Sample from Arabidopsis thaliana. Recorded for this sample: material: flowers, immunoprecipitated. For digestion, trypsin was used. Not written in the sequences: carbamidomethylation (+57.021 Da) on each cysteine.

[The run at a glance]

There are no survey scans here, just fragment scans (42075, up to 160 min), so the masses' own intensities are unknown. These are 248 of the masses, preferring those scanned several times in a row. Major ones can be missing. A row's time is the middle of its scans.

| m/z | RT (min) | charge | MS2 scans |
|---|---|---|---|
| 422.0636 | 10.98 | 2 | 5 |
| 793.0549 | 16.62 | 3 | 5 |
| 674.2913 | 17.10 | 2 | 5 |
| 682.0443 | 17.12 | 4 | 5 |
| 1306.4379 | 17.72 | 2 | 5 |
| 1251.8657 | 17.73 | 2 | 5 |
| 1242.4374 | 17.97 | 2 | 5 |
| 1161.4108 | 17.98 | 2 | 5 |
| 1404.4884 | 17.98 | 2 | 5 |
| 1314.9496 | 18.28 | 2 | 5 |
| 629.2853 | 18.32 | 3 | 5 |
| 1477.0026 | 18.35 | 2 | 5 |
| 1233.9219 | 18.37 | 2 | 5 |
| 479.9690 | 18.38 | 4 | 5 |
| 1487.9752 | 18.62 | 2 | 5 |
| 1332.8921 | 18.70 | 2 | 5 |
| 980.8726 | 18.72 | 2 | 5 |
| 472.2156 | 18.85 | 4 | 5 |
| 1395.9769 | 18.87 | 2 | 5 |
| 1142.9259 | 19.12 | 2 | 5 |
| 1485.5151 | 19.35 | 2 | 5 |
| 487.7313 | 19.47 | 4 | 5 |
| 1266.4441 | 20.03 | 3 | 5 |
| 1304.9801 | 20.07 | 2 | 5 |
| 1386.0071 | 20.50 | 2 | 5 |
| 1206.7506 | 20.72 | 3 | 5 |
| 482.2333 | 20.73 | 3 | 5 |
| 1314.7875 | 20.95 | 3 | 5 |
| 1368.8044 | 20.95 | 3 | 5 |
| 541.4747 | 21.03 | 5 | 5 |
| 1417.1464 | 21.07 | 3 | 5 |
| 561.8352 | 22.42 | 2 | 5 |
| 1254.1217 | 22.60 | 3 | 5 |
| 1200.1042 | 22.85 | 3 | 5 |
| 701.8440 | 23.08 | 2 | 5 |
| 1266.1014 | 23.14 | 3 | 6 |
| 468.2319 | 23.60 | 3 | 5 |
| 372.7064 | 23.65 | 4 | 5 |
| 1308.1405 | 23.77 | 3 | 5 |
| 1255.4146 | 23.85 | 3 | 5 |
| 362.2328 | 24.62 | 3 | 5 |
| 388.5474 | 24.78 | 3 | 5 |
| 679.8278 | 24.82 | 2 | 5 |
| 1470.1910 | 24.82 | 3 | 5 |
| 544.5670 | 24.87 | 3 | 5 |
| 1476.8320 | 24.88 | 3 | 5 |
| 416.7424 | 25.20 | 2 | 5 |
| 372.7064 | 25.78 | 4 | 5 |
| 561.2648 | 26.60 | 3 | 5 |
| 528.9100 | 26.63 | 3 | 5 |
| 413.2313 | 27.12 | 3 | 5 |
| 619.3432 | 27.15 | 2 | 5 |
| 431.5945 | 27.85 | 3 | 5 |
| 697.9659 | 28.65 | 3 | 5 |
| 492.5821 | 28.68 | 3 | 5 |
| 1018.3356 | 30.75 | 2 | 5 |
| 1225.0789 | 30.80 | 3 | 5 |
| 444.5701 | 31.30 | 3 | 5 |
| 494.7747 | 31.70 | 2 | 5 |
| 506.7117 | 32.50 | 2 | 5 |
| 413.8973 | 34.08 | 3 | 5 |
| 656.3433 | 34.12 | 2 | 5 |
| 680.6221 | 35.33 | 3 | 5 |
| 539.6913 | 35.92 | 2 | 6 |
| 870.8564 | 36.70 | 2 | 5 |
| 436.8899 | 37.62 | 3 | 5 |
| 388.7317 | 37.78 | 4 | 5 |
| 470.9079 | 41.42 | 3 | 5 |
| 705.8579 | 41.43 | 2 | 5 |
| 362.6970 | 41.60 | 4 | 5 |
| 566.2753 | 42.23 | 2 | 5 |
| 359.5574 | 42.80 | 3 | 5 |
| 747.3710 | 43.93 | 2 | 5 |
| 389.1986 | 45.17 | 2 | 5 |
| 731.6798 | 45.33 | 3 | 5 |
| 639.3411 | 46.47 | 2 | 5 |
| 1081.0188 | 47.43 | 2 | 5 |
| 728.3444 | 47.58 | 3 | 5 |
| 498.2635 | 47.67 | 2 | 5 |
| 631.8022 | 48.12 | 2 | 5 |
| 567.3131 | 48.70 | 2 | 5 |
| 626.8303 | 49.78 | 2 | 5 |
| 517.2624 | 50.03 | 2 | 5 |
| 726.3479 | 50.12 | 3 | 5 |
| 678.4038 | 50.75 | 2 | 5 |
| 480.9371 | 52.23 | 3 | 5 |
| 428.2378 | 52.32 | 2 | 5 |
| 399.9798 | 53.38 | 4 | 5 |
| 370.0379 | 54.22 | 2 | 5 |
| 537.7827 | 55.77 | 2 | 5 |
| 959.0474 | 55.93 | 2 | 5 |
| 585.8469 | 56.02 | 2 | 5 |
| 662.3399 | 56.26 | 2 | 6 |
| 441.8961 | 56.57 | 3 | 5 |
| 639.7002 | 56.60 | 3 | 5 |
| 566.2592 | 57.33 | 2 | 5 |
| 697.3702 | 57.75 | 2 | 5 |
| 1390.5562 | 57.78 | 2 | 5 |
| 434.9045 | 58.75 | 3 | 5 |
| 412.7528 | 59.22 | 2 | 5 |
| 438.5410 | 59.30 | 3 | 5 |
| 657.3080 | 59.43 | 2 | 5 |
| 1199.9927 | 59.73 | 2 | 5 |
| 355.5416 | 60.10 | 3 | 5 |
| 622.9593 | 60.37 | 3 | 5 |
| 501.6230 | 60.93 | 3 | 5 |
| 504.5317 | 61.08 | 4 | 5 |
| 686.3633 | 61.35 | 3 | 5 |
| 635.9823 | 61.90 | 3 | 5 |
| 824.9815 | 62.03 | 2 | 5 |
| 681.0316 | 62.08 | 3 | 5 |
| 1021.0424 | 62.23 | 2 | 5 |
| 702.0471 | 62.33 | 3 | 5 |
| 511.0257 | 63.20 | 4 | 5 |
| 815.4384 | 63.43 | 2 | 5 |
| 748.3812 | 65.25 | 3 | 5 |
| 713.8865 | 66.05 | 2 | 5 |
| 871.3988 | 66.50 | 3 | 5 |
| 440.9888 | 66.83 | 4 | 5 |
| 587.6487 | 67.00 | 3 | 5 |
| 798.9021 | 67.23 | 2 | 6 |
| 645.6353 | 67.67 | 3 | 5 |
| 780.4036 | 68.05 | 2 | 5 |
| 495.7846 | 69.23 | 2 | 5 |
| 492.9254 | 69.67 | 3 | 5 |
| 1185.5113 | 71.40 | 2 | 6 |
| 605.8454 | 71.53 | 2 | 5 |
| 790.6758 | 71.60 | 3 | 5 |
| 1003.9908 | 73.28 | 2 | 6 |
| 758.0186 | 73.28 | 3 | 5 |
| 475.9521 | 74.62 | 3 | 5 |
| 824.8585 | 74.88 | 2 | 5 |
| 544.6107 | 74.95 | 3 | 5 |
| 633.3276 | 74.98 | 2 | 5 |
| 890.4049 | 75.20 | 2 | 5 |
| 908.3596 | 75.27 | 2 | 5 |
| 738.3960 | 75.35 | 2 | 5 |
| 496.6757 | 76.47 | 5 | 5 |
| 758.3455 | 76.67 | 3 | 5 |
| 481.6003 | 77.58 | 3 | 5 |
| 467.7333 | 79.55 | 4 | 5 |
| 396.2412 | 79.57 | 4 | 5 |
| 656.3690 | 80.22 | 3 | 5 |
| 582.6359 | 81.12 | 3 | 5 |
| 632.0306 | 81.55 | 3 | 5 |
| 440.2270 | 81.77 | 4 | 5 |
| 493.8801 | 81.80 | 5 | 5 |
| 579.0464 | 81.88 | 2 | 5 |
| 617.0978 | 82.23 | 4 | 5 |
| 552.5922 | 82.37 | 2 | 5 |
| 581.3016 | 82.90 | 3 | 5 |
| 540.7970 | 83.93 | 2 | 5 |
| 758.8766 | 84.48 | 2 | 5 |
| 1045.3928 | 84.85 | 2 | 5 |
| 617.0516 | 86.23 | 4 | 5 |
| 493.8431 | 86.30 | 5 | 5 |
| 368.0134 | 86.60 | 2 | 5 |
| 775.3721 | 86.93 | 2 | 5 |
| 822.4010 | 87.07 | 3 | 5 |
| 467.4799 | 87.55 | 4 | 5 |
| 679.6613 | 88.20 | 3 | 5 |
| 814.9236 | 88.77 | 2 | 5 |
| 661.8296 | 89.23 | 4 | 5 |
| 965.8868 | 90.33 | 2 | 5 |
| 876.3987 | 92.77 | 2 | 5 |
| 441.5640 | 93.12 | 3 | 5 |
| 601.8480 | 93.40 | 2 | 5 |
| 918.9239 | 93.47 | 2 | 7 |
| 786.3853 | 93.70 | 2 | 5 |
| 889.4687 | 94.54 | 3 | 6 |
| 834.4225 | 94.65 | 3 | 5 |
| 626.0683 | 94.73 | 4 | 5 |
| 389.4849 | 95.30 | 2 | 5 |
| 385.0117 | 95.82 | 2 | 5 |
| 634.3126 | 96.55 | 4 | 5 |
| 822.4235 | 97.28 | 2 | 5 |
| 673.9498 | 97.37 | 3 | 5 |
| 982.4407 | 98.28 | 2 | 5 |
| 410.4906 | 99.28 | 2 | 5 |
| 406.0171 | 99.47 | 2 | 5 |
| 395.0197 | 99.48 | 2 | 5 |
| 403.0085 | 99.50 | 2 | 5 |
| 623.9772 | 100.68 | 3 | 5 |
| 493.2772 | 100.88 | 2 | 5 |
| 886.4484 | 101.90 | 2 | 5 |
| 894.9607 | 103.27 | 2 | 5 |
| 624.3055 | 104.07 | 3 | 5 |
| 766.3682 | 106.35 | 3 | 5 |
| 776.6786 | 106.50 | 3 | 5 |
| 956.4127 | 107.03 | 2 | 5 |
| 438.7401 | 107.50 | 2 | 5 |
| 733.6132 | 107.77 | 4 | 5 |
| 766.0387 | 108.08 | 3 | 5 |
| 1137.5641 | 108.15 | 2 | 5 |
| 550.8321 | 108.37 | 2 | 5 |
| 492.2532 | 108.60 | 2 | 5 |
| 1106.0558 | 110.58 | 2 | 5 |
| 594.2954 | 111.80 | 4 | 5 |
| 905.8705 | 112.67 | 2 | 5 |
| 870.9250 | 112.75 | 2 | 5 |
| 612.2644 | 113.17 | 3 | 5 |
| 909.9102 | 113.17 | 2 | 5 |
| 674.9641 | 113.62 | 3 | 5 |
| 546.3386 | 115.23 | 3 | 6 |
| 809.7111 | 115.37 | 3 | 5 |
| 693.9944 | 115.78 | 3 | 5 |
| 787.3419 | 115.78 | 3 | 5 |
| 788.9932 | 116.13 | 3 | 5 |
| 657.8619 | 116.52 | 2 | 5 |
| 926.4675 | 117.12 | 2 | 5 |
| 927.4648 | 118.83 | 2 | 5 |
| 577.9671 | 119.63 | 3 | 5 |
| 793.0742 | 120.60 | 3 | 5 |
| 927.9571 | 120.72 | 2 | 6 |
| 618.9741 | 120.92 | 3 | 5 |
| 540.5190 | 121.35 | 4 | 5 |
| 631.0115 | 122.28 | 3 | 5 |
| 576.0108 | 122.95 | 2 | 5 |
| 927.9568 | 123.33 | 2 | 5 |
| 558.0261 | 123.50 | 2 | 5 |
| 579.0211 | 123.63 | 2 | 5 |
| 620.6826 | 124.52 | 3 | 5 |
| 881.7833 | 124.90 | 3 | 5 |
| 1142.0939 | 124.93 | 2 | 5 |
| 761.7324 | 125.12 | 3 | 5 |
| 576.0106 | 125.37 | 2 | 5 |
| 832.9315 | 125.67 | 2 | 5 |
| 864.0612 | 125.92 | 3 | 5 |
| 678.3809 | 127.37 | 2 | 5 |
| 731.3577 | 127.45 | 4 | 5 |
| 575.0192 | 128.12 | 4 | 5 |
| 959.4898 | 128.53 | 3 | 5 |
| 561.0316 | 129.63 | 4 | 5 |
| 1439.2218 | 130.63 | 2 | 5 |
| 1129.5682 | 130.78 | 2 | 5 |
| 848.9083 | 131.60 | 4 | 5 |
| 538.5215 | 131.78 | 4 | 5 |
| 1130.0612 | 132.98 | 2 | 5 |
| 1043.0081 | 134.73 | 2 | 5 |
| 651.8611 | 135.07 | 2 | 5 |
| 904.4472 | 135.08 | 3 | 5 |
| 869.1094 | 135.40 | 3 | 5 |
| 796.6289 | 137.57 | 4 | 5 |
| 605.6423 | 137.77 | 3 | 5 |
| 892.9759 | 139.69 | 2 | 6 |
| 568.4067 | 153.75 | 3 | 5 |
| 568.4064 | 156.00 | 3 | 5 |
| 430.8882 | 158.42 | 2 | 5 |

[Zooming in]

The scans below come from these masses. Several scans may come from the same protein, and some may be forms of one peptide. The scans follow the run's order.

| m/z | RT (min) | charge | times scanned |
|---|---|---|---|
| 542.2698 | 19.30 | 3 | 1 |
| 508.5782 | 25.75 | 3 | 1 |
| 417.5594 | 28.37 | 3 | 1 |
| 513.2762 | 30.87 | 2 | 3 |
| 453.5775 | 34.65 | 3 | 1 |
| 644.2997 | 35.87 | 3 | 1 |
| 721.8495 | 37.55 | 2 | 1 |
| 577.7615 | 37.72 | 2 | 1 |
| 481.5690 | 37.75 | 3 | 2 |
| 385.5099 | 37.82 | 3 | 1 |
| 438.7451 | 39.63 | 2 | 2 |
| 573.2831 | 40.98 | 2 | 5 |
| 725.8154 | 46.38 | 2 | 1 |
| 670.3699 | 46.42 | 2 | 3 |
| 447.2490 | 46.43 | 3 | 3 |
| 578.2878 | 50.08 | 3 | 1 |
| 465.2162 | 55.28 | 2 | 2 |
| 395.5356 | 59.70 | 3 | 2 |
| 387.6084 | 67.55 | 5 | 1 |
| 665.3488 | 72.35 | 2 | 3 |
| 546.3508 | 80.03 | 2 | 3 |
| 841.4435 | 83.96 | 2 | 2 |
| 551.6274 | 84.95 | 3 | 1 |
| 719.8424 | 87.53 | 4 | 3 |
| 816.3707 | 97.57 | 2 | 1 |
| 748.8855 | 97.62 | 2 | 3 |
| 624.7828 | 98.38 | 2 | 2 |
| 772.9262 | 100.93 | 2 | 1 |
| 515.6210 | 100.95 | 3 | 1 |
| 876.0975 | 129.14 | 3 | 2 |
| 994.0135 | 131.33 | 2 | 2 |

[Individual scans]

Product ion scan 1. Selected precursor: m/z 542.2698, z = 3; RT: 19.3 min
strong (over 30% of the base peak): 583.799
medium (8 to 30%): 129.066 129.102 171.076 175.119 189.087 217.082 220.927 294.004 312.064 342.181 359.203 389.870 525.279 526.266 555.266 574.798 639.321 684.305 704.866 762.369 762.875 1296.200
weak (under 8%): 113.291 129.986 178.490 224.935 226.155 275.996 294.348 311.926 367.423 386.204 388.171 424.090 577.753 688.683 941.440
Interpreted peaks: [(583.799, "y9^2"), (704.866, "y11^2"), (217.082, "b2"), (175.119, "y1"), (639.321, "y10-H2O^2"), (189.087, "a2"), (762.875, "y12^2 iso1"), (526.266, "y8-H2O^2"), (555.266, "y4"), (762.369, "y12^2"), (684.305, "y5"), (574.798, "y9-H2O^2"), (226.155, "PK internal"), (941.440, "y7")]
Putative IDs:
#1 TDLEPKEKEENHR | 99%

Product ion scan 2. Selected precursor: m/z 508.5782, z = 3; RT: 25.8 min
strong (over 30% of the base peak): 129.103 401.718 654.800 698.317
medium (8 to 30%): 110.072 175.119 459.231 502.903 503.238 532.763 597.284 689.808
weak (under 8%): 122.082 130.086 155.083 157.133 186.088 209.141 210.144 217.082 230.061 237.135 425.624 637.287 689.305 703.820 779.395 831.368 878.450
Interpreted peaks: [(698.317, "y12^2"), (401.718, "y7^2"), (654.800, "y11^2"), (597.284, "y10^2"), (175.119, "y1"), (532.763, "y9^2"), (503.238, "p-NH3^3 iso1"), (689.808, "y12-NH3^2"), (459.231, "y8^2"), (502.903, "p-NH3^3"), (689.305, "y12-H2O^2")]
Putative IDs:
#1 KSDEFDGSNNRVR | 99%

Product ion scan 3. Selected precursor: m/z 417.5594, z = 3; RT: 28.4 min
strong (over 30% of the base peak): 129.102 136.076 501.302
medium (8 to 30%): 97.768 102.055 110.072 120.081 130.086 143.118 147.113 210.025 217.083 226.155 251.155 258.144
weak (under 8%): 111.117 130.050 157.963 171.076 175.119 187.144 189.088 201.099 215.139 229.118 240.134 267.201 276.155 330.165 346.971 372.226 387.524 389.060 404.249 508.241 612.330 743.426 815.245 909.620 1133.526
Interpreted peaks: [(129.102, "y1-H2O"), (136.076, "Y immonium"), (501.302, "y4"), (102.055, "E immonium"), (251.155, "y4^2"), (130.086, "y1-NH3"), (147.113, "y1"), (258.144, "y2-H2O"), (404.249, "y3"), (276.155, "y2"), (508.241, "b4"), (743.426, "y6"), (330.165, "TDL internal"), (612.330, "y5-H2O")]
Putative IDs:
#1 YKTDLEPKEK | 98%

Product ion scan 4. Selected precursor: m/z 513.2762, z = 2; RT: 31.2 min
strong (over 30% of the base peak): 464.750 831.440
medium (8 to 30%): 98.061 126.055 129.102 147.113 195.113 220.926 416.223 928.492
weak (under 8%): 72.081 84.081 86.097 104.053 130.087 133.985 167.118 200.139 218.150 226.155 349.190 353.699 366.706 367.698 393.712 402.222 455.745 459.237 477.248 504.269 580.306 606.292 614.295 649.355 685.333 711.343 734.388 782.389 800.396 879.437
Interpreted peaks: none
Putative IDs: unassigned

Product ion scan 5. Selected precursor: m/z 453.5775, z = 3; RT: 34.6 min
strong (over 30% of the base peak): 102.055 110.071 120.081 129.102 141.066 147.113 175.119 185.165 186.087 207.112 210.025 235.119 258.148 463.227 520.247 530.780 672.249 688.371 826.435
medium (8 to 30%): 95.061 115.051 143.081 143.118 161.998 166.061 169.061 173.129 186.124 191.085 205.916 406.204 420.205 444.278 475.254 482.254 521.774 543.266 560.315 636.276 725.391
Interpreted peaks: [(129.102, "y1-H2O"), (186.087, "b2"), (530.780, "y9^2"), (110.071, "H immonium"), (102.055, "E immonium"), (147.113, "y1"), (826.435, "y7"), (258.148, "y2-H2O"), (725.391, "y6"), (169.061, "b2-NH3"), (521.774, "y9-H2O^2"), (475.254, "y4"), (482.254, "y8^2")]
Putative IDs:
#1 ANIPHTHLAQEK | 99%

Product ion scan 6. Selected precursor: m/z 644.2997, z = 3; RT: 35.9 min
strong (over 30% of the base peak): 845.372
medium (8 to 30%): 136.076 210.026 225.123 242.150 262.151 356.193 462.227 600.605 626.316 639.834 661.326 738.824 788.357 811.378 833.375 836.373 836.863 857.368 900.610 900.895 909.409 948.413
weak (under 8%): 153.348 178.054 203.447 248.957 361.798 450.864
Interpreted peaks: [(845.372, "y15^2"), (833.375, "y8"), (738.824, "y13^2"), (661.326, "y6"), (900.895, "y16-NH3^2"), (242.150, "b2"), (836.863, "y15-NH3^2"), (262.151, "y2"), (788.357, "y14^2"), (836.373, "y15-H2O^2"), (225.123, "b2-NH3"), (356.193, "b3"), (909.409, "y16^2"), (462.227, "y4"), (948.413, "y9")]
Putative IDs:
#1 LQNVERNEN[Deamidated]GDAQAESR | 95%

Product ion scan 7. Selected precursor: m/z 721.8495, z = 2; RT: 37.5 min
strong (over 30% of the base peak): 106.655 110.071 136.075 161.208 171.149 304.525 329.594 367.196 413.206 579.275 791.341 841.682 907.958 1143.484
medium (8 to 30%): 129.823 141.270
Interpreted peaks: [(579.275, "y5"), (367.196, "y3"), (110.071, "H immonium"), (1143.484, "y10"), (171.149, "a2"), (136.075, "Y immonium")]
Putative IDs:
#1 VVTHTNPDPDGYK | 90%

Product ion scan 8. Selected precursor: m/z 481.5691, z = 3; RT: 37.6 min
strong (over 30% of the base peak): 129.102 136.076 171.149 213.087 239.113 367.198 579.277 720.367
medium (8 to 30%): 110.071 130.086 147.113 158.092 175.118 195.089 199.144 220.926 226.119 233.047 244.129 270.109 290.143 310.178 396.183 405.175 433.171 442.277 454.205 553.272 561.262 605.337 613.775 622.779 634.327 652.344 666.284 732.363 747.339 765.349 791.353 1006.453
Interpreted peaks: [(579.277, "y5"), (129.102, "y1-H2O"), (171.149, "a2"), (239.113, "TH internal"), (213.087, "PD internal"), (367.198, "y3"), (136.076, "Y immonium"), (147.113, "y1"), (110.071, "H immonium"), (652.344, "b6"), (791.353, "y7"), (1006.453, "y9"), (199.144, "b2"), (433.171, "PDGY internal"), (732.363, "b7-NH3"), (634.327, "b6-H2O"), (290.143, "y5^2"), (270.109, "PDG internal"), (613.775, "y11-H2O^2"), (130.086, "y1-NH3"), (396.183, "y7^2"), (454.205, "THTN internal"), (561.262, "y5-H2O"), (622.779, "y11^2"), (310.178, "y2")]
Putative IDs:
#1 VVTHTNPDPDGYK | 99%

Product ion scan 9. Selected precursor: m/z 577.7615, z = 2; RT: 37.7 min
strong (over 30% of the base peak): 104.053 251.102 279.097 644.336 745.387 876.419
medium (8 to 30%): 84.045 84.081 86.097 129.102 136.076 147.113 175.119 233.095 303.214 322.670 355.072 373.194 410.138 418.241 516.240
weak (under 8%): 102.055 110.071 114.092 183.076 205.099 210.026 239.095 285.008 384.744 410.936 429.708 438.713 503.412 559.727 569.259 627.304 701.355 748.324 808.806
Interpreted peaks: [(251.102, "a2"), (644.336, "y5"), (279.097, "b2"), (745.387, "y6"), (876.419, "y7"), (104.053, "M immonium"), (129.102, "y1-H2O"), (322.670, "y5^2"), (136.076, "Y immonium"), (233.095, "MT internal"), (410.138, "b3"), (84.081, "K-NH3 immonium"), (373.194, "y6^2"), (303.214, "y2"), (418.241, "y3"), (147.113, "y1"), (84.045, "E-H2O immonium"), (102.055, "E immonium"), (438.713, "y7^2"), (205.099, "MT-CO internal"), (627.304, "y5-NH3"), (429.708, "y7-H2O^2")]
Putative IDs:
#1 DYMTPEDRK | 99%

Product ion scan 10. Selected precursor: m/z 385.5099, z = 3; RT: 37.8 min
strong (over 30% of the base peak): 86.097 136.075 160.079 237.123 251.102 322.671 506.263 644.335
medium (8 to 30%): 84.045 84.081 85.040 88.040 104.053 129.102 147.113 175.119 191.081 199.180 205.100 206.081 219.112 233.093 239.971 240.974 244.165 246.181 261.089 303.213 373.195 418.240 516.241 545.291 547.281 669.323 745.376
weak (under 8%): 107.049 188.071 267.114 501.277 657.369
The same neutral mass as scan 9, in a different charge state and at about the same time. The peaks in common include that scan's y1, y2, y3, y5, y5^2, y6 and y6^2.
Interpreted peaks: [(251.102, "a2"), (322.671, "y5^2"), (136.075, "Y immonium"), (644.335, "y5"), (205.100, "MT-CO internal"), (233.093, "MT internal"), (104.053, "M immonium"), (129.102, "y1-H2O"), (373.195, "y6^2"), (84.081, "K-NH3 immonium"), (547.281, "y4"), (261.089, "b2-H2O"), (147.113, "y1"), (88.040, "a1"), (418.240, "y3"), (84.045, "E-H2O immonium"), (745.376, "y6"), (303.213, "y2")]
Putative IDs:
#1 DYMTPEDRK | 99%

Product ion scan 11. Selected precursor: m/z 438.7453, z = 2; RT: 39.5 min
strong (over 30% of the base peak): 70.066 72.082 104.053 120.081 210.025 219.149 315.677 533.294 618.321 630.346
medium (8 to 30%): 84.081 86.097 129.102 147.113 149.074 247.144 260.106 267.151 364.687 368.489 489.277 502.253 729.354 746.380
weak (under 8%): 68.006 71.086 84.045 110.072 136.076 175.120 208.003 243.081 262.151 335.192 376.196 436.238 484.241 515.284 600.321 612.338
Interpreted peaks: [(315.677, "y6^2"), (120.081, "F immonium"), (630.346, "y6"), (219.149, "a2"), (70.066, "P immonium"), (72.082, "V immonium"), (533.294, "y5"), (247.144, "b2"), (129.102, "y1-H2O"), (84.081, "K-NH3 immonium"), (147.113, "y1"), (267.151, "y5^2"), (484.241, "PPTST internal"), (436.238, "y4"), (515.284, "y5-H2O"), (335.192, "y3"), (612.338, "y6-H2O")]
Putative IDs:
#1 FVPPTSTK | 99%

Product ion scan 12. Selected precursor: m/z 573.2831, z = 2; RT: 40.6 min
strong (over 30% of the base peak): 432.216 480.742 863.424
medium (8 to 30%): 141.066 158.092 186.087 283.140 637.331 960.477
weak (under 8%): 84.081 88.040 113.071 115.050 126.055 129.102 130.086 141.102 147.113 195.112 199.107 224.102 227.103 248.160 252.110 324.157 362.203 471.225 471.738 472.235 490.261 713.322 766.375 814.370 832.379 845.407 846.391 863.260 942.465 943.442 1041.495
Interpreted peaks: [(480.742, "y8^2"), (863.424, "y7"), (432.216, "y7^2"), (158.092, "a2"), (960.477, "y8"), (186.087, "b2"), (283.140, "b3"), (637.331, "y5"), (766.375, "y6"), (129.102, "y1-H2O"), (147.113, "y1"), (227.103, "PE internal"), (490.261, "y4"), (362.203, "y3"), (84.081, "K-NH3 immonium"), (846.391, "y7-NH3"), (845.407, "y7-H2O"), (248.160, "y2"), (324.157, "PPE internal"), (195.112, "PP internal"), (199.107, "PE-CO internal"), (471.738, "y8-H2O^2"), (471.225, "PPEF internal"), (713.322, "PPEFQN internal"), (942.465, "y8-H2O"), (130.086, "y1-NH3"), (943.442, "y8-NH3")]
Putative IDs:
#1 NAPPEFQNTK | 99%

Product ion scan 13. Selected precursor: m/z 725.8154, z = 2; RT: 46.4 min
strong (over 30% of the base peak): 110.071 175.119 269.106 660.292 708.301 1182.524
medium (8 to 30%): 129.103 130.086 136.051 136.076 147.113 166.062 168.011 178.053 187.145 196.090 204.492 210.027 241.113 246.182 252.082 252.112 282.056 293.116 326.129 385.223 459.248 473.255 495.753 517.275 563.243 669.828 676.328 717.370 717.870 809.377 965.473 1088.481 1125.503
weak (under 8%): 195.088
Interpreted peaks: [(110.071, "H immonium"), (269.106, "b2"), (1182.524, "y10"), (660.292, "y11^2"), (175.119, "y1"), (965.473, "y8"), (1125.503, "y9"), (326.129, "b3"), (136.076, "Y immonium"), (241.113, "a2"), (517.275, "y4"), (809.377, "y6"), (293.116, "YE internal"), (195.088, "HG internal")]
Putative IDs:
#1 MHGCGVYEVNER | 99%

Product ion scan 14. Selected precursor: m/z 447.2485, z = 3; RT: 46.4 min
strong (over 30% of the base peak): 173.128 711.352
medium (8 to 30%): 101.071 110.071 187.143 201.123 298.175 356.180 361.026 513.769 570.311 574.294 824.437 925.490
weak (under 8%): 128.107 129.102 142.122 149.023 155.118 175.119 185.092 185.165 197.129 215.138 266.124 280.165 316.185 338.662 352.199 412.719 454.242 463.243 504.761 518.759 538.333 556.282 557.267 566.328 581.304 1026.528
Interpreted peaks: [(173.128, "a2"), (711.352, "y6"), (356.180, "y6^2"), (201.123, "b2"), (513.769, "y9^2"), (574.294, "y5"), (570.311, "y10^2"), (110.071, "H immonium"), (298.175, "ITT-H2O internal"), (925.490, "y8"), (101.071, "Q immonium"), (824.437, "y7"), (187.143, "IT-CO internal"), (412.719, "y7^2"), (266.124, "HQ internal"), (463.243, "y8^2"), (215.138, "IT internal"), (175.119, "y1"), (557.267, "y5-NH3"), (197.129, "IT-H2O internal"), (454.242, "y8-H2O^2"), (504.761, "y9-H2O^2"), (556.282, "y5-H2O"), (1026.528, "y9"), (185.092, "PS internal"), (352.199, "TIH internal"), (316.185, "ITT internal")]
Putative IDs:
#1 TVITTIHQPSSR | 99%

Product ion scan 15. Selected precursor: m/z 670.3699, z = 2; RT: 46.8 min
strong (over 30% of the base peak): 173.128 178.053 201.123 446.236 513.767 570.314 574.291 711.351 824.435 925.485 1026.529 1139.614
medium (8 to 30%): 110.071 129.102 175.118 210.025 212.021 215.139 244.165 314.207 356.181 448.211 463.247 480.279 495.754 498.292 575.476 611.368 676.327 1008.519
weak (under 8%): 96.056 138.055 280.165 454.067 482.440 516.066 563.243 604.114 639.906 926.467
Same neutral mass as scan 14, in a different charge state and at about the same time. Shared peaks include that scan's y6, y6^2, y7, y8, y8^2, y9, y9^2 and y10^2.
Interpreted peaks: [(201.123, "b2"), (1026.529, "y9"), (173.128, "a2"), (711.351, "y6"), (446.236, "y4"), (1139.614, "y10"), (570.314, "y10^2"), (574.291, "y5"), (925.485, "y8"), (513.767, "y9^2"), (824.435, "y7"), (356.181, "y6^2"), (110.071, "H immonium"), (498.292, "b5-H2O"), (215.139, "IT internal"), (175.118, "y1"), (463.247, "y8^2"), (314.207, "b3"), (611.368, "b6-H2O"), (1008.519, "y9-H2O")]
Putative IDs:
#1 TVITTIHQPSSR | 99%

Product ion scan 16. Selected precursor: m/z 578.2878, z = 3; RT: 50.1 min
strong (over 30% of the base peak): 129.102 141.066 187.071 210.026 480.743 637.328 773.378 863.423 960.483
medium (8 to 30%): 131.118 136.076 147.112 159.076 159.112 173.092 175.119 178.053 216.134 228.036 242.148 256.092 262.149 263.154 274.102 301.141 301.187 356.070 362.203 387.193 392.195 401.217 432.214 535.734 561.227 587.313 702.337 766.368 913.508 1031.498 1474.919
Relative to scan 12, this peptide measures about 587.29 Da heavier. Recurring here: scan 12's y1, y3, y5, y6, y7, y7^2, y8 and y8^2. Moved by the same mass: that scan's b2 to 773.378 (b8 here).
Interpreted peaks: [(863.423, "y7"), (480.743, "y8^2"), (960.483, "y8"), (129.102, "y1-H2O"), (187.071, "b2"), (637.328, "y5"), (773.378, "b8"), (159.076, "a2"), (432.214, "y7^2"), (173.092, "y3-NH3^2"), (766.368, "y6"), (216.134, "SK internal"), (362.203, "y3"), (702.337, "b7"), (147.112, "y1"), (1031.498, "y9"), (256.092, "b3-H2O"), (274.102, "b3"), (387.193, "b8^2")]
Putative IDs:
#1 ADSVSKNAPPEFQNTK | 99%

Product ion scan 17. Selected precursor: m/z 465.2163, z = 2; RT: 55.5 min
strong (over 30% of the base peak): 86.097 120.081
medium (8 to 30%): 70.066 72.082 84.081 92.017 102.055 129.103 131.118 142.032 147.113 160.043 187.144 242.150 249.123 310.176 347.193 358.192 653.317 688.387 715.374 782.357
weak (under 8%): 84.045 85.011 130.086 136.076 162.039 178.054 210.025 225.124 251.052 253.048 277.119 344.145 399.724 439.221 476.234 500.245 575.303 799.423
Interpreted peaks: [(120.081, "F immonium"), (129.103, "y1-H2O"), (249.123, "a2"), (310.176, "y2"), (84.081, "K-NH3 immonium"), (147.113, "y1"), (72.082, "V immonium"), (653.317, "y5"), (782.357, "y6"), (102.055, "E immonium"), (344.145, "EDV internal"), (130.086, "y1-NH3"), (136.076, "Y immonium"), (277.119, "b2"), (84.045, "E-H2O immonium"), (439.221, "y3")]
Putative IDs:
#1 FEDVEYK | 99%
Probable co-eluting peptide: LQLVEAEK/2 at m/z 465.27, with b2 242.150, y3 347.193, y4 476.234, y5 575.303, y6 688.387

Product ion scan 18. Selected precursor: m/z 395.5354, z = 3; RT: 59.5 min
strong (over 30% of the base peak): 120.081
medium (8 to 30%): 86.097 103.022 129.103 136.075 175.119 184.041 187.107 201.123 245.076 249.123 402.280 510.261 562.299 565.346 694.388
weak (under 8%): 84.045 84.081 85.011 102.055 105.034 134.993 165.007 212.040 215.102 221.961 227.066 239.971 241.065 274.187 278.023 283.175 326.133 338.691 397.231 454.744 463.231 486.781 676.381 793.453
Relative to scan 17, the neutral mass is about 255.17 Da heavier. Shifted by that mass: that scan's y1 to 402.280 (y3 here), y2 to 565.346 (y4 here), y3 to 694.388 (y5 here).
Interpreted peaks: [(120.081, "F immonium"), (694.388, "y5"), (565.346, "y4"), (187.107, "DV-CO internal"), (136.075, "Y immonium"), (510.261, "y8-H2O^2"), (175.119, "y1"), (402.280, "y3"), (249.123, "a2"), (245.076, "ED internal"), (102.055, "E immonium"), (274.187, "y2"), (84.081, "K-NH3 immonium"), (338.691, "y5-H2O^2"), (84.045, "E-H2O immonium"), (215.102, "DV internal"), (283.175, "y4^2"), (397.231, "y6^2"), (793.453, "y6"), (454.744, "y7^2"), (676.381, "y5-H2O"), (227.066, "ED-H2O internal")]
Putative IDs:
#1 FEDVEYKVR | 99%

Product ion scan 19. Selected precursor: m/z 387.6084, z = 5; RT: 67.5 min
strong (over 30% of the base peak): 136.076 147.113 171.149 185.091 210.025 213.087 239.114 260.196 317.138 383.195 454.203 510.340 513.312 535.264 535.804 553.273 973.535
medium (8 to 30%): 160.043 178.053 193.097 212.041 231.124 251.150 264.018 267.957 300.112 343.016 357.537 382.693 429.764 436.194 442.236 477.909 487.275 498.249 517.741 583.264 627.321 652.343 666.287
Against scan 8, this peptide measures about 491.32 Da heavier. The peaks in common include that scan's b6 and y1. Shifted by that mass, divided by the ion's charge: scan 8's y5^2 to 535.804 (y9^2 here).
Interpreted peaks: [(535.804, "y9^2"), (171.149, "a2"), (454.203, "THTN internal"), (136.076, "Y immonium"), (147.113, "y1"), (260.196, "y2"), (973.535, "y8"), (510.340, "y4"), (357.537, "y9^3"), (429.764, "y7^2"), (652.343, "b6"), (487.275, "y8^2")]
Putative IDs:
#1 VVTHTNPDPDGYKHILK | 90%

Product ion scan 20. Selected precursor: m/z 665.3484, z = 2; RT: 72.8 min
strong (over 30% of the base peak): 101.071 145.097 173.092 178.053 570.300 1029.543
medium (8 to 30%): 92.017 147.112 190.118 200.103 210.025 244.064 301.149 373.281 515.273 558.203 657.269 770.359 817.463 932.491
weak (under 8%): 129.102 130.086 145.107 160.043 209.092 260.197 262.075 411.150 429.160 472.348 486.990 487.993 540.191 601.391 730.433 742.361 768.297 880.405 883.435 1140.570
Interpreted peaks: [(101.071, "Q immonium"), (1029.543, "y9"), (145.097, "a2"), (570.300, "y10-H2O^2"), (173.092, "b2"), (657.269, "PDSEEV internal"), (147.112, "y1"), (515.273, "y9^2"), (817.463, "y7"), (558.203, "PDSEE internal"), (301.149, "b3"), (373.281, "y3"), (200.103, "AQ internal"), (932.491, "y8"), (472.348, "y4"), (1140.570, "y10-NH3"), (129.102, "y1-H2O"), (260.197, "y2"), (601.391, "y5"), (730.433, "y6"), (429.160, "PDSE internal"), (130.086, "y1-NH3")]
Putative IDs:
#1 TAQPDSEEVLLK | 99%

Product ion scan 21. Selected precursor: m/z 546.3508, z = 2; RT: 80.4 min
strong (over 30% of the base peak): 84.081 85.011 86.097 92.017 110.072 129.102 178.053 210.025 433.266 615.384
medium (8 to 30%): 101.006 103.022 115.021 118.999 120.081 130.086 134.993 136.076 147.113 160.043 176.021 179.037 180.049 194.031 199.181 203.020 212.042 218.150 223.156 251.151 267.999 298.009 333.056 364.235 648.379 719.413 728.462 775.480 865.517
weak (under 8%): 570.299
Interpreted peaks: [(86.097, "L/I immonium"), (433.266, "y8^2"), (110.072, "H immonium"), (129.102, "y1-H2O"), (615.384, "y6"), (84.081, "K-NH3 immonium"), (364.235, "b3"), (728.462, "y7"), (199.181, "a2"), (147.113, "y1"), (865.517, "y8"), (223.156, "LH-CO internal"), (218.150, "y2"), (251.151, "LH internal"), (130.086, "y1-NH3"), (775.480, "b7")]
Putative IDs:
#1 LLHILQGVAK | 99%

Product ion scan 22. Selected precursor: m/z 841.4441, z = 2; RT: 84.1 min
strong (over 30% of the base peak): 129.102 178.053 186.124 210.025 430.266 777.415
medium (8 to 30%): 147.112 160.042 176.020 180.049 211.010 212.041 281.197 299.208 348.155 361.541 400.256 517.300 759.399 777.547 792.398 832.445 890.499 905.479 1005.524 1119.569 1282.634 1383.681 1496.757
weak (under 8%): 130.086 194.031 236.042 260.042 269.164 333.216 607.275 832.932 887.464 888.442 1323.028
Interpreted peaks: [(777.415, "y7"), (430.266, "y4"), (129.102, "y1-H2O"), (186.124, "b2"), (1119.569, "y10"), (1383.681, "y12"), (1282.634, "y11"), (890.499, "y8"), (281.197, "b3-H2O"), (517.300, "y5"), (299.208, "b3"), (905.479, "b8"), (1005.524, "y9"), (400.256, "b4"), (792.398, "b7"), (1496.757, "y13"), (832.445, "p-H2O^2"), (147.112, "y1"), (348.155, "PYS internal"), (759.399, "y7-H2O"), (832.932, "p-NH3^2"), (887.464, "b8-H2O"), (130.086, "y1-NH3"), (333.216, "y3"), (888.442, "b8-NH3")]
Putative IDs:
#1 GKLTYNDIPYSPSVK | 99%

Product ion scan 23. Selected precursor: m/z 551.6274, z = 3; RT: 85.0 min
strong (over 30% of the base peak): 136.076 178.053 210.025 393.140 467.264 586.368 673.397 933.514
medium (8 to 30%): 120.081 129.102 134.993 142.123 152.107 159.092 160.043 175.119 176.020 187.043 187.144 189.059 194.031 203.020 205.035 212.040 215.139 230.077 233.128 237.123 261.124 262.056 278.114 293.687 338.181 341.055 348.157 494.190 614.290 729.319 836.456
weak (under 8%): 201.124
Interpreted peaks: [(933.514, "y8"), (136.076, "Y immonium"), (393.140, "YND internal"), (586.368, "y5"), (673.397, "y6"), (467.264, "y8^2"), (187.144, "a2"), (836.456, "y7"), (215.139, "b2"), (175.119, "y1"), (293.687, "y5^2"), (348.157, "PYS internal"), (494.190, "TYND internal")]
Putative IDs:
#1 LTYNDIPYSPSVKR | 90%

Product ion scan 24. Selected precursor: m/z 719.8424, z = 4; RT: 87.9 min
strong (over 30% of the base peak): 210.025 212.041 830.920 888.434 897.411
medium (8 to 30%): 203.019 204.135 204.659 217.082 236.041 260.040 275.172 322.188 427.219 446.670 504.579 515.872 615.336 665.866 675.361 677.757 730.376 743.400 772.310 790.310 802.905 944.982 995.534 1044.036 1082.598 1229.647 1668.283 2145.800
Interpreted peaks: [(888.434, "y17^2"), (830.920, "y16^2"), (665.866, "y12^2"), (1082.598, "y10"), (944.982, "y18^2"), (1229.647, "y11"), (790.310, "b8"), (1044.036, "y20^2"), (275.172, "y3"), (772.310, "b8-H2O"), (204.135, "y2"), (730.376, "y13^2"), (427.219, "PTID internal"), (615.336, "y11^2")]
Putative IDs:
#1 GTGTANQCPTIDGGSETFSFKPGKYAGK | 90%

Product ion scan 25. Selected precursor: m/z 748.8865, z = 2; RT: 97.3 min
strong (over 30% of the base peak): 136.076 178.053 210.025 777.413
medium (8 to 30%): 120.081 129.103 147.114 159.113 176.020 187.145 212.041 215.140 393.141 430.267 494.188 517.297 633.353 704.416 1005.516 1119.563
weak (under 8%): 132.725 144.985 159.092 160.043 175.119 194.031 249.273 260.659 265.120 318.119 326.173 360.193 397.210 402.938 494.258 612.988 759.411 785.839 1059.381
Against scan 23, the neutral mass is about 156.10 Da lighter. The peaks in common include scan 23's b2. Moved by the same mass: scan 23's y5 to 430.267 (y4 here), y6 to 517.297 (y5 here), y8 to 777.413 (y7 here).
Interpreted peaks: [(777.413, "y7"), (136.076, "Y immonium"), (430.267, "y4"), (393.141, "YND internal"), (215.140, "b2"), (187.145, "a2"), (517.297, "y5"), (147.114, "y1"), (129.103, "y1-H2O"), (1005.516, "y9"), (1119.563, "y10"), (494.188, "TYND internal"), (360.193, "b3-H2O"), (494.258, "y9-H2O^2"), (326.173, "DIP internal"), (759.411, "y7-H2O"), (265.120, "TY internal")]
Putative IDs:
#1 LTYNDIPYSPSVK | 99%

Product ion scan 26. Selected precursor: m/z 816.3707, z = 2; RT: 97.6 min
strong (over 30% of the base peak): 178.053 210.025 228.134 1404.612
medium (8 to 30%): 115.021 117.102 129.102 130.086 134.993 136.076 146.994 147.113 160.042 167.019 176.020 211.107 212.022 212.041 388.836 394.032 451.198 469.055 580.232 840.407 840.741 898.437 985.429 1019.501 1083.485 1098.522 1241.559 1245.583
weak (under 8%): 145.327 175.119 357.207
Interpreted peaks: [(228.134, "b2"), (1404.612, "y12"), (136.076, "Y immonium"), (129.102, "y1-H2O"), (840.407, "y7"), (1241.559, "y11"), (451.198, "y4"), (147.113, "y1"), (130.086, "y1-NH3"), (211.107, "b2-NH3"), (580.232, "y5"), (1083.485, "y9")]
Putative IDs:
#1 VQYSADQLFECGSK | 99%

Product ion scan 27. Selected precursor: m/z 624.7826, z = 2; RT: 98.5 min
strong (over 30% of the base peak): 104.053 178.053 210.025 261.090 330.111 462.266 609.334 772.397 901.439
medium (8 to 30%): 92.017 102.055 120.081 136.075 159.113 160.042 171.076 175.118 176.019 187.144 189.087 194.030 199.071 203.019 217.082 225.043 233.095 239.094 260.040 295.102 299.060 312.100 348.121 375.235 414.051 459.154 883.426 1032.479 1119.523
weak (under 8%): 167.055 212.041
Interpreted peaks: [(772.397, "y6"), (609.334, "y5"), (104.053, "M immonium"), (901.439, "y7"), (462.266, "y4"), (330.111, "b3-H2O"), (261.090, "ME internal"), (1032.479, "y8"), (199.071, "b2-H2O"), (217.082, "b2"), (102.055, "a1"), (175.118, "y1"), (459.154, "b4-H2O"), (189.087, "a2"), (883.426, "y7-H2O"), (375.235, "y3"), (136.075, "Y immonium"), (233.095, "ME-CO internal"), (120.081, "F immonium"), (348.121, "b3")]
Putative IDs:
#1 ESMEYFSSLR | 99%

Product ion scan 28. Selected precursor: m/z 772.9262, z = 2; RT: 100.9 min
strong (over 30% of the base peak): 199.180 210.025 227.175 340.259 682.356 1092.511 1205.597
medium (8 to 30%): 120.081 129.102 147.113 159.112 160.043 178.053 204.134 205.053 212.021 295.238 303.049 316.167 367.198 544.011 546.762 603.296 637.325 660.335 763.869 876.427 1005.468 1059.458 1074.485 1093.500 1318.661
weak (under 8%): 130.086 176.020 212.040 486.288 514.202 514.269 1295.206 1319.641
Interpreted peaks: [(227.175, "b2"), (199.180, "a2"), (1092.511, "y10"), (682.356, "y6"), (340.259, "b3"), (1205.597, "y11"), (876.427, "y8"), (129.102, "y1-H2O"), (120.081, "F immonium"), (204.134, "y2"), (147.113, "y1"), (1005.468, "y9"), (316.167, "PAF internal"), (367.198, "y3"), (603.296, "y11^2"), (546.762, "y10^2"), (514.269, "y4"), (130.086, "y1-NH3")]
Putative IDs:
#1 LLLISEGHPAFYGK | 99%

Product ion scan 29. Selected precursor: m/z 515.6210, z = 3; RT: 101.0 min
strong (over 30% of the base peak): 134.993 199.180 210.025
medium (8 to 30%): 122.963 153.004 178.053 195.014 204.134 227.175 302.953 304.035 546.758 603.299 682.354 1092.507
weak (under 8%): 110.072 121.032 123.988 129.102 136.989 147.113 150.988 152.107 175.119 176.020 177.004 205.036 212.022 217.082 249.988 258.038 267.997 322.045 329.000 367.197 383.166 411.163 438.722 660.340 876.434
Same neutral mass as scan 28, at another charge and at about the same time. Recurring here: that scan's y1, y2, y3, y6, y8, y10, y10^2 and y11^2.
Interpreted peaks: [(199.180, "a2"), (682.354, "y6"), (227.175, "b2"), (1092.507, "y10"), (546.758, "y10^2"), (603.299, "y11^2"), (204.134, "y2"), (129.102, "y1-H2O"), (367.197, "y3"), (411.163, "SEGH internal"), (438.722, "y8^2"), (876.434, "y8"), (147.113, "y1"), (110.072, "H immonium")]
Putative IDs:
#1 LLLISEGHPAFYGK | 99%

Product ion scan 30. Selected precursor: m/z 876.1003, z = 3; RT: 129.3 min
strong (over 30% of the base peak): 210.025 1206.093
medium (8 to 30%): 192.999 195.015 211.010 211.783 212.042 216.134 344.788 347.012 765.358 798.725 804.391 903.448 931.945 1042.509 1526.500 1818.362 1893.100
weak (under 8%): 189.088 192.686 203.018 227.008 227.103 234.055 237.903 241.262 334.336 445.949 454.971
Interpreted peaks: [(1206.093, "y23^2"), (903.448, "y9"), (804.391, "y23^3"), (216.134, "b2"), (765.358, "y14^2"), (1042.509, "y20^2")]
Putative IDs:
#1 SKPETGEVIGVFESLQPSDTDLGAK with a sodium ion in place of a proton (+21.982 Da); the site is not settled | 40%

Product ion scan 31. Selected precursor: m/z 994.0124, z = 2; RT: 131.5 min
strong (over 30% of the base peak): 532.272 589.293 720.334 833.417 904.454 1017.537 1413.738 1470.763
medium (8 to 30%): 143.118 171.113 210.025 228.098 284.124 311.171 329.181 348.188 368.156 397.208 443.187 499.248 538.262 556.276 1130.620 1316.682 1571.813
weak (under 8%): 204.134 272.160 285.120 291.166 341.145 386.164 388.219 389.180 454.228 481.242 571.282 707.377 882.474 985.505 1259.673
Interpreted peaks: [(589.293, "y7"), (720.334, "y8"), (904.454, "y10"), (833.417, "y9"), (1413.738, "y15"), (1017.537, "y11"), (1470.763, "y16"), (532.272, "y6"), (1130.620, "y12"), (1571.813, "y17"), (143.118, "a2"), (284.124, "PGE internal"), (397.208, "PGEI internal"), (171.113, "b2"), (348.188, "y4"), (311.171, "b4-H2O"), (1316.682, "y14"), (329.181, "b4"), (556.276, "b7-H2O"), (499.248, "b6-H2O"), (571.282, "y7-H2O"), (386.164, "PSGSG internal"), (291.166, "y3"), (985.505, "p-NH3^2"), (707.377, "y15^2"), (1259.673, "y13"), (341.145, "GPGE internal"), (272.160, "b3"), (204.134, "y2")]
Putative IDs:
#1 GITGSTGPGEILALMGPSGSGK | 99%

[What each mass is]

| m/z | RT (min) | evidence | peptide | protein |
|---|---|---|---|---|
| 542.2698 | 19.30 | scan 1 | TDLEPKEKEENHR | ABCG26 |
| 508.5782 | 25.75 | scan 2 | KSDEFDGSNNRVR | At5g14430 |
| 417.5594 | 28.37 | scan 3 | YKTDLEPKEK | ABCG26 |
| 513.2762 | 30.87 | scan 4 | unassigned | - |
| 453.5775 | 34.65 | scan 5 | ANIPHTHLAQEK | At5g14430 |
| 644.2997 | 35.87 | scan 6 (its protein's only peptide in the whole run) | LQNVERNEN[Deamidated]GDAQAESR | MED25 (rests on one peptide) |
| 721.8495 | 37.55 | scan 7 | VVTHTNPDPDGYK | ABCG26 |
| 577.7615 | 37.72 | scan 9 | DYMTPEDRK | TIC100 |
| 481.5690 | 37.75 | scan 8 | VVTHTNPDPDGYK | ABCG26 |
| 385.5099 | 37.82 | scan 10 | DYMTPEDRK | TIC100 |
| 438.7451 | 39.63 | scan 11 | FVPPTSTK | CYTB5-D |
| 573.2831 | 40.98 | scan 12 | NAPPEFQNTK | PSBO1 |
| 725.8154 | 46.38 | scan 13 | MHGCGVYEVNER | TIC100 |
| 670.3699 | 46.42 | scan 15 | TVITTIHQPSSR | ABCG26 (or a close relative) |
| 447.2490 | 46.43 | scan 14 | TVITTIHQPSSR | ABCG26 (or a close relative) |
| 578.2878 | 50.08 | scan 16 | ADSVSKNAPPEFQNTK | PSBO1 |
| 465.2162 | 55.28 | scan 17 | FEDVEYK | ABCG26 |
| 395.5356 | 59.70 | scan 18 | FEDVEYKVR | ABCG26 |
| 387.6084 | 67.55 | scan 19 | VVTHTNPDPDGYKHILK | ABCG26 |
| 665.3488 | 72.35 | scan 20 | TAQPDSEEVLLK | ABCG26 |
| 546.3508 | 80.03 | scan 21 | LLHILQGVAK | ABCG26 |
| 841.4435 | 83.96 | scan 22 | GKLTYNDIPYSPSVK | ABCG26 |
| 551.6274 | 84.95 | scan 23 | LTYNDIPYSPSVKR | ABCG26 |
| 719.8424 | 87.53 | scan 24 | GTGTANQCPTIDGGSETFSFKPGKYAGK | PSBO1 |
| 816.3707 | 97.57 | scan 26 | VQYSADQLFECGSK | ABCG26 |
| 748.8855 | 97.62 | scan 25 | LTYNDIPYSPSVK | ABCG26 |
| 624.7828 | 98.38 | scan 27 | ESMEYFSSLR | ABCG26 |
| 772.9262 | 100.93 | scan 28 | LLLISEGHPAFYGK | ABCG26 |
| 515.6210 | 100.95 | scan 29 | LLLISEGHPAFYGK | ABCG26 |
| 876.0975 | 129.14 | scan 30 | SKPETGEVIGVFESLQPSDTDLGAK + a sodium ion in place of a proton (+21.982 Da) (site open) (only a guess) | PSBO1 (or a close relative), if the peptide is right |
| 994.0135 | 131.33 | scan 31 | GITGSTGPGEILALMGPSGSGK | ABCG26 |

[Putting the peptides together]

- Scans 1, 3, 7, 8, 14, 15, 17, 18, 19, 20, 21, 22, 23, 25, 26, 27, 28, 29 and 31: 16 peptides of ABC transporter G family member 26 (ABCG26, Q9LK50). These scans cover residues 67-75, 92-130, 147-162, 267-276, 280-291, 299-312, 315-324, 359-370, 376-390 and 621-634 of its 685 residues. 1 of the peptides could also come from a close relative.
- Scans 2 and 5: 2 peptides of Probable methyltransferase PMT9 (At5g14430, Q8VZV7). These scans cover residues 44-56 and 151-162 of its 612 residues.
- Scans 9, 10 and 13: 2 peptides of Protein TIC 100 (TIC100, Q8LPR8). These scans cover residues 287-295 and 346-357 of its 871 residues.
- Scans 12, 16 and 24: 3 peptides of Oxygen-evolving enhancer protein 1-1, chloroplastic (PSBO1, P23321). These scans cover residues 107-134 and 147-162 of its 332 residues. Scan 30 may belong here too.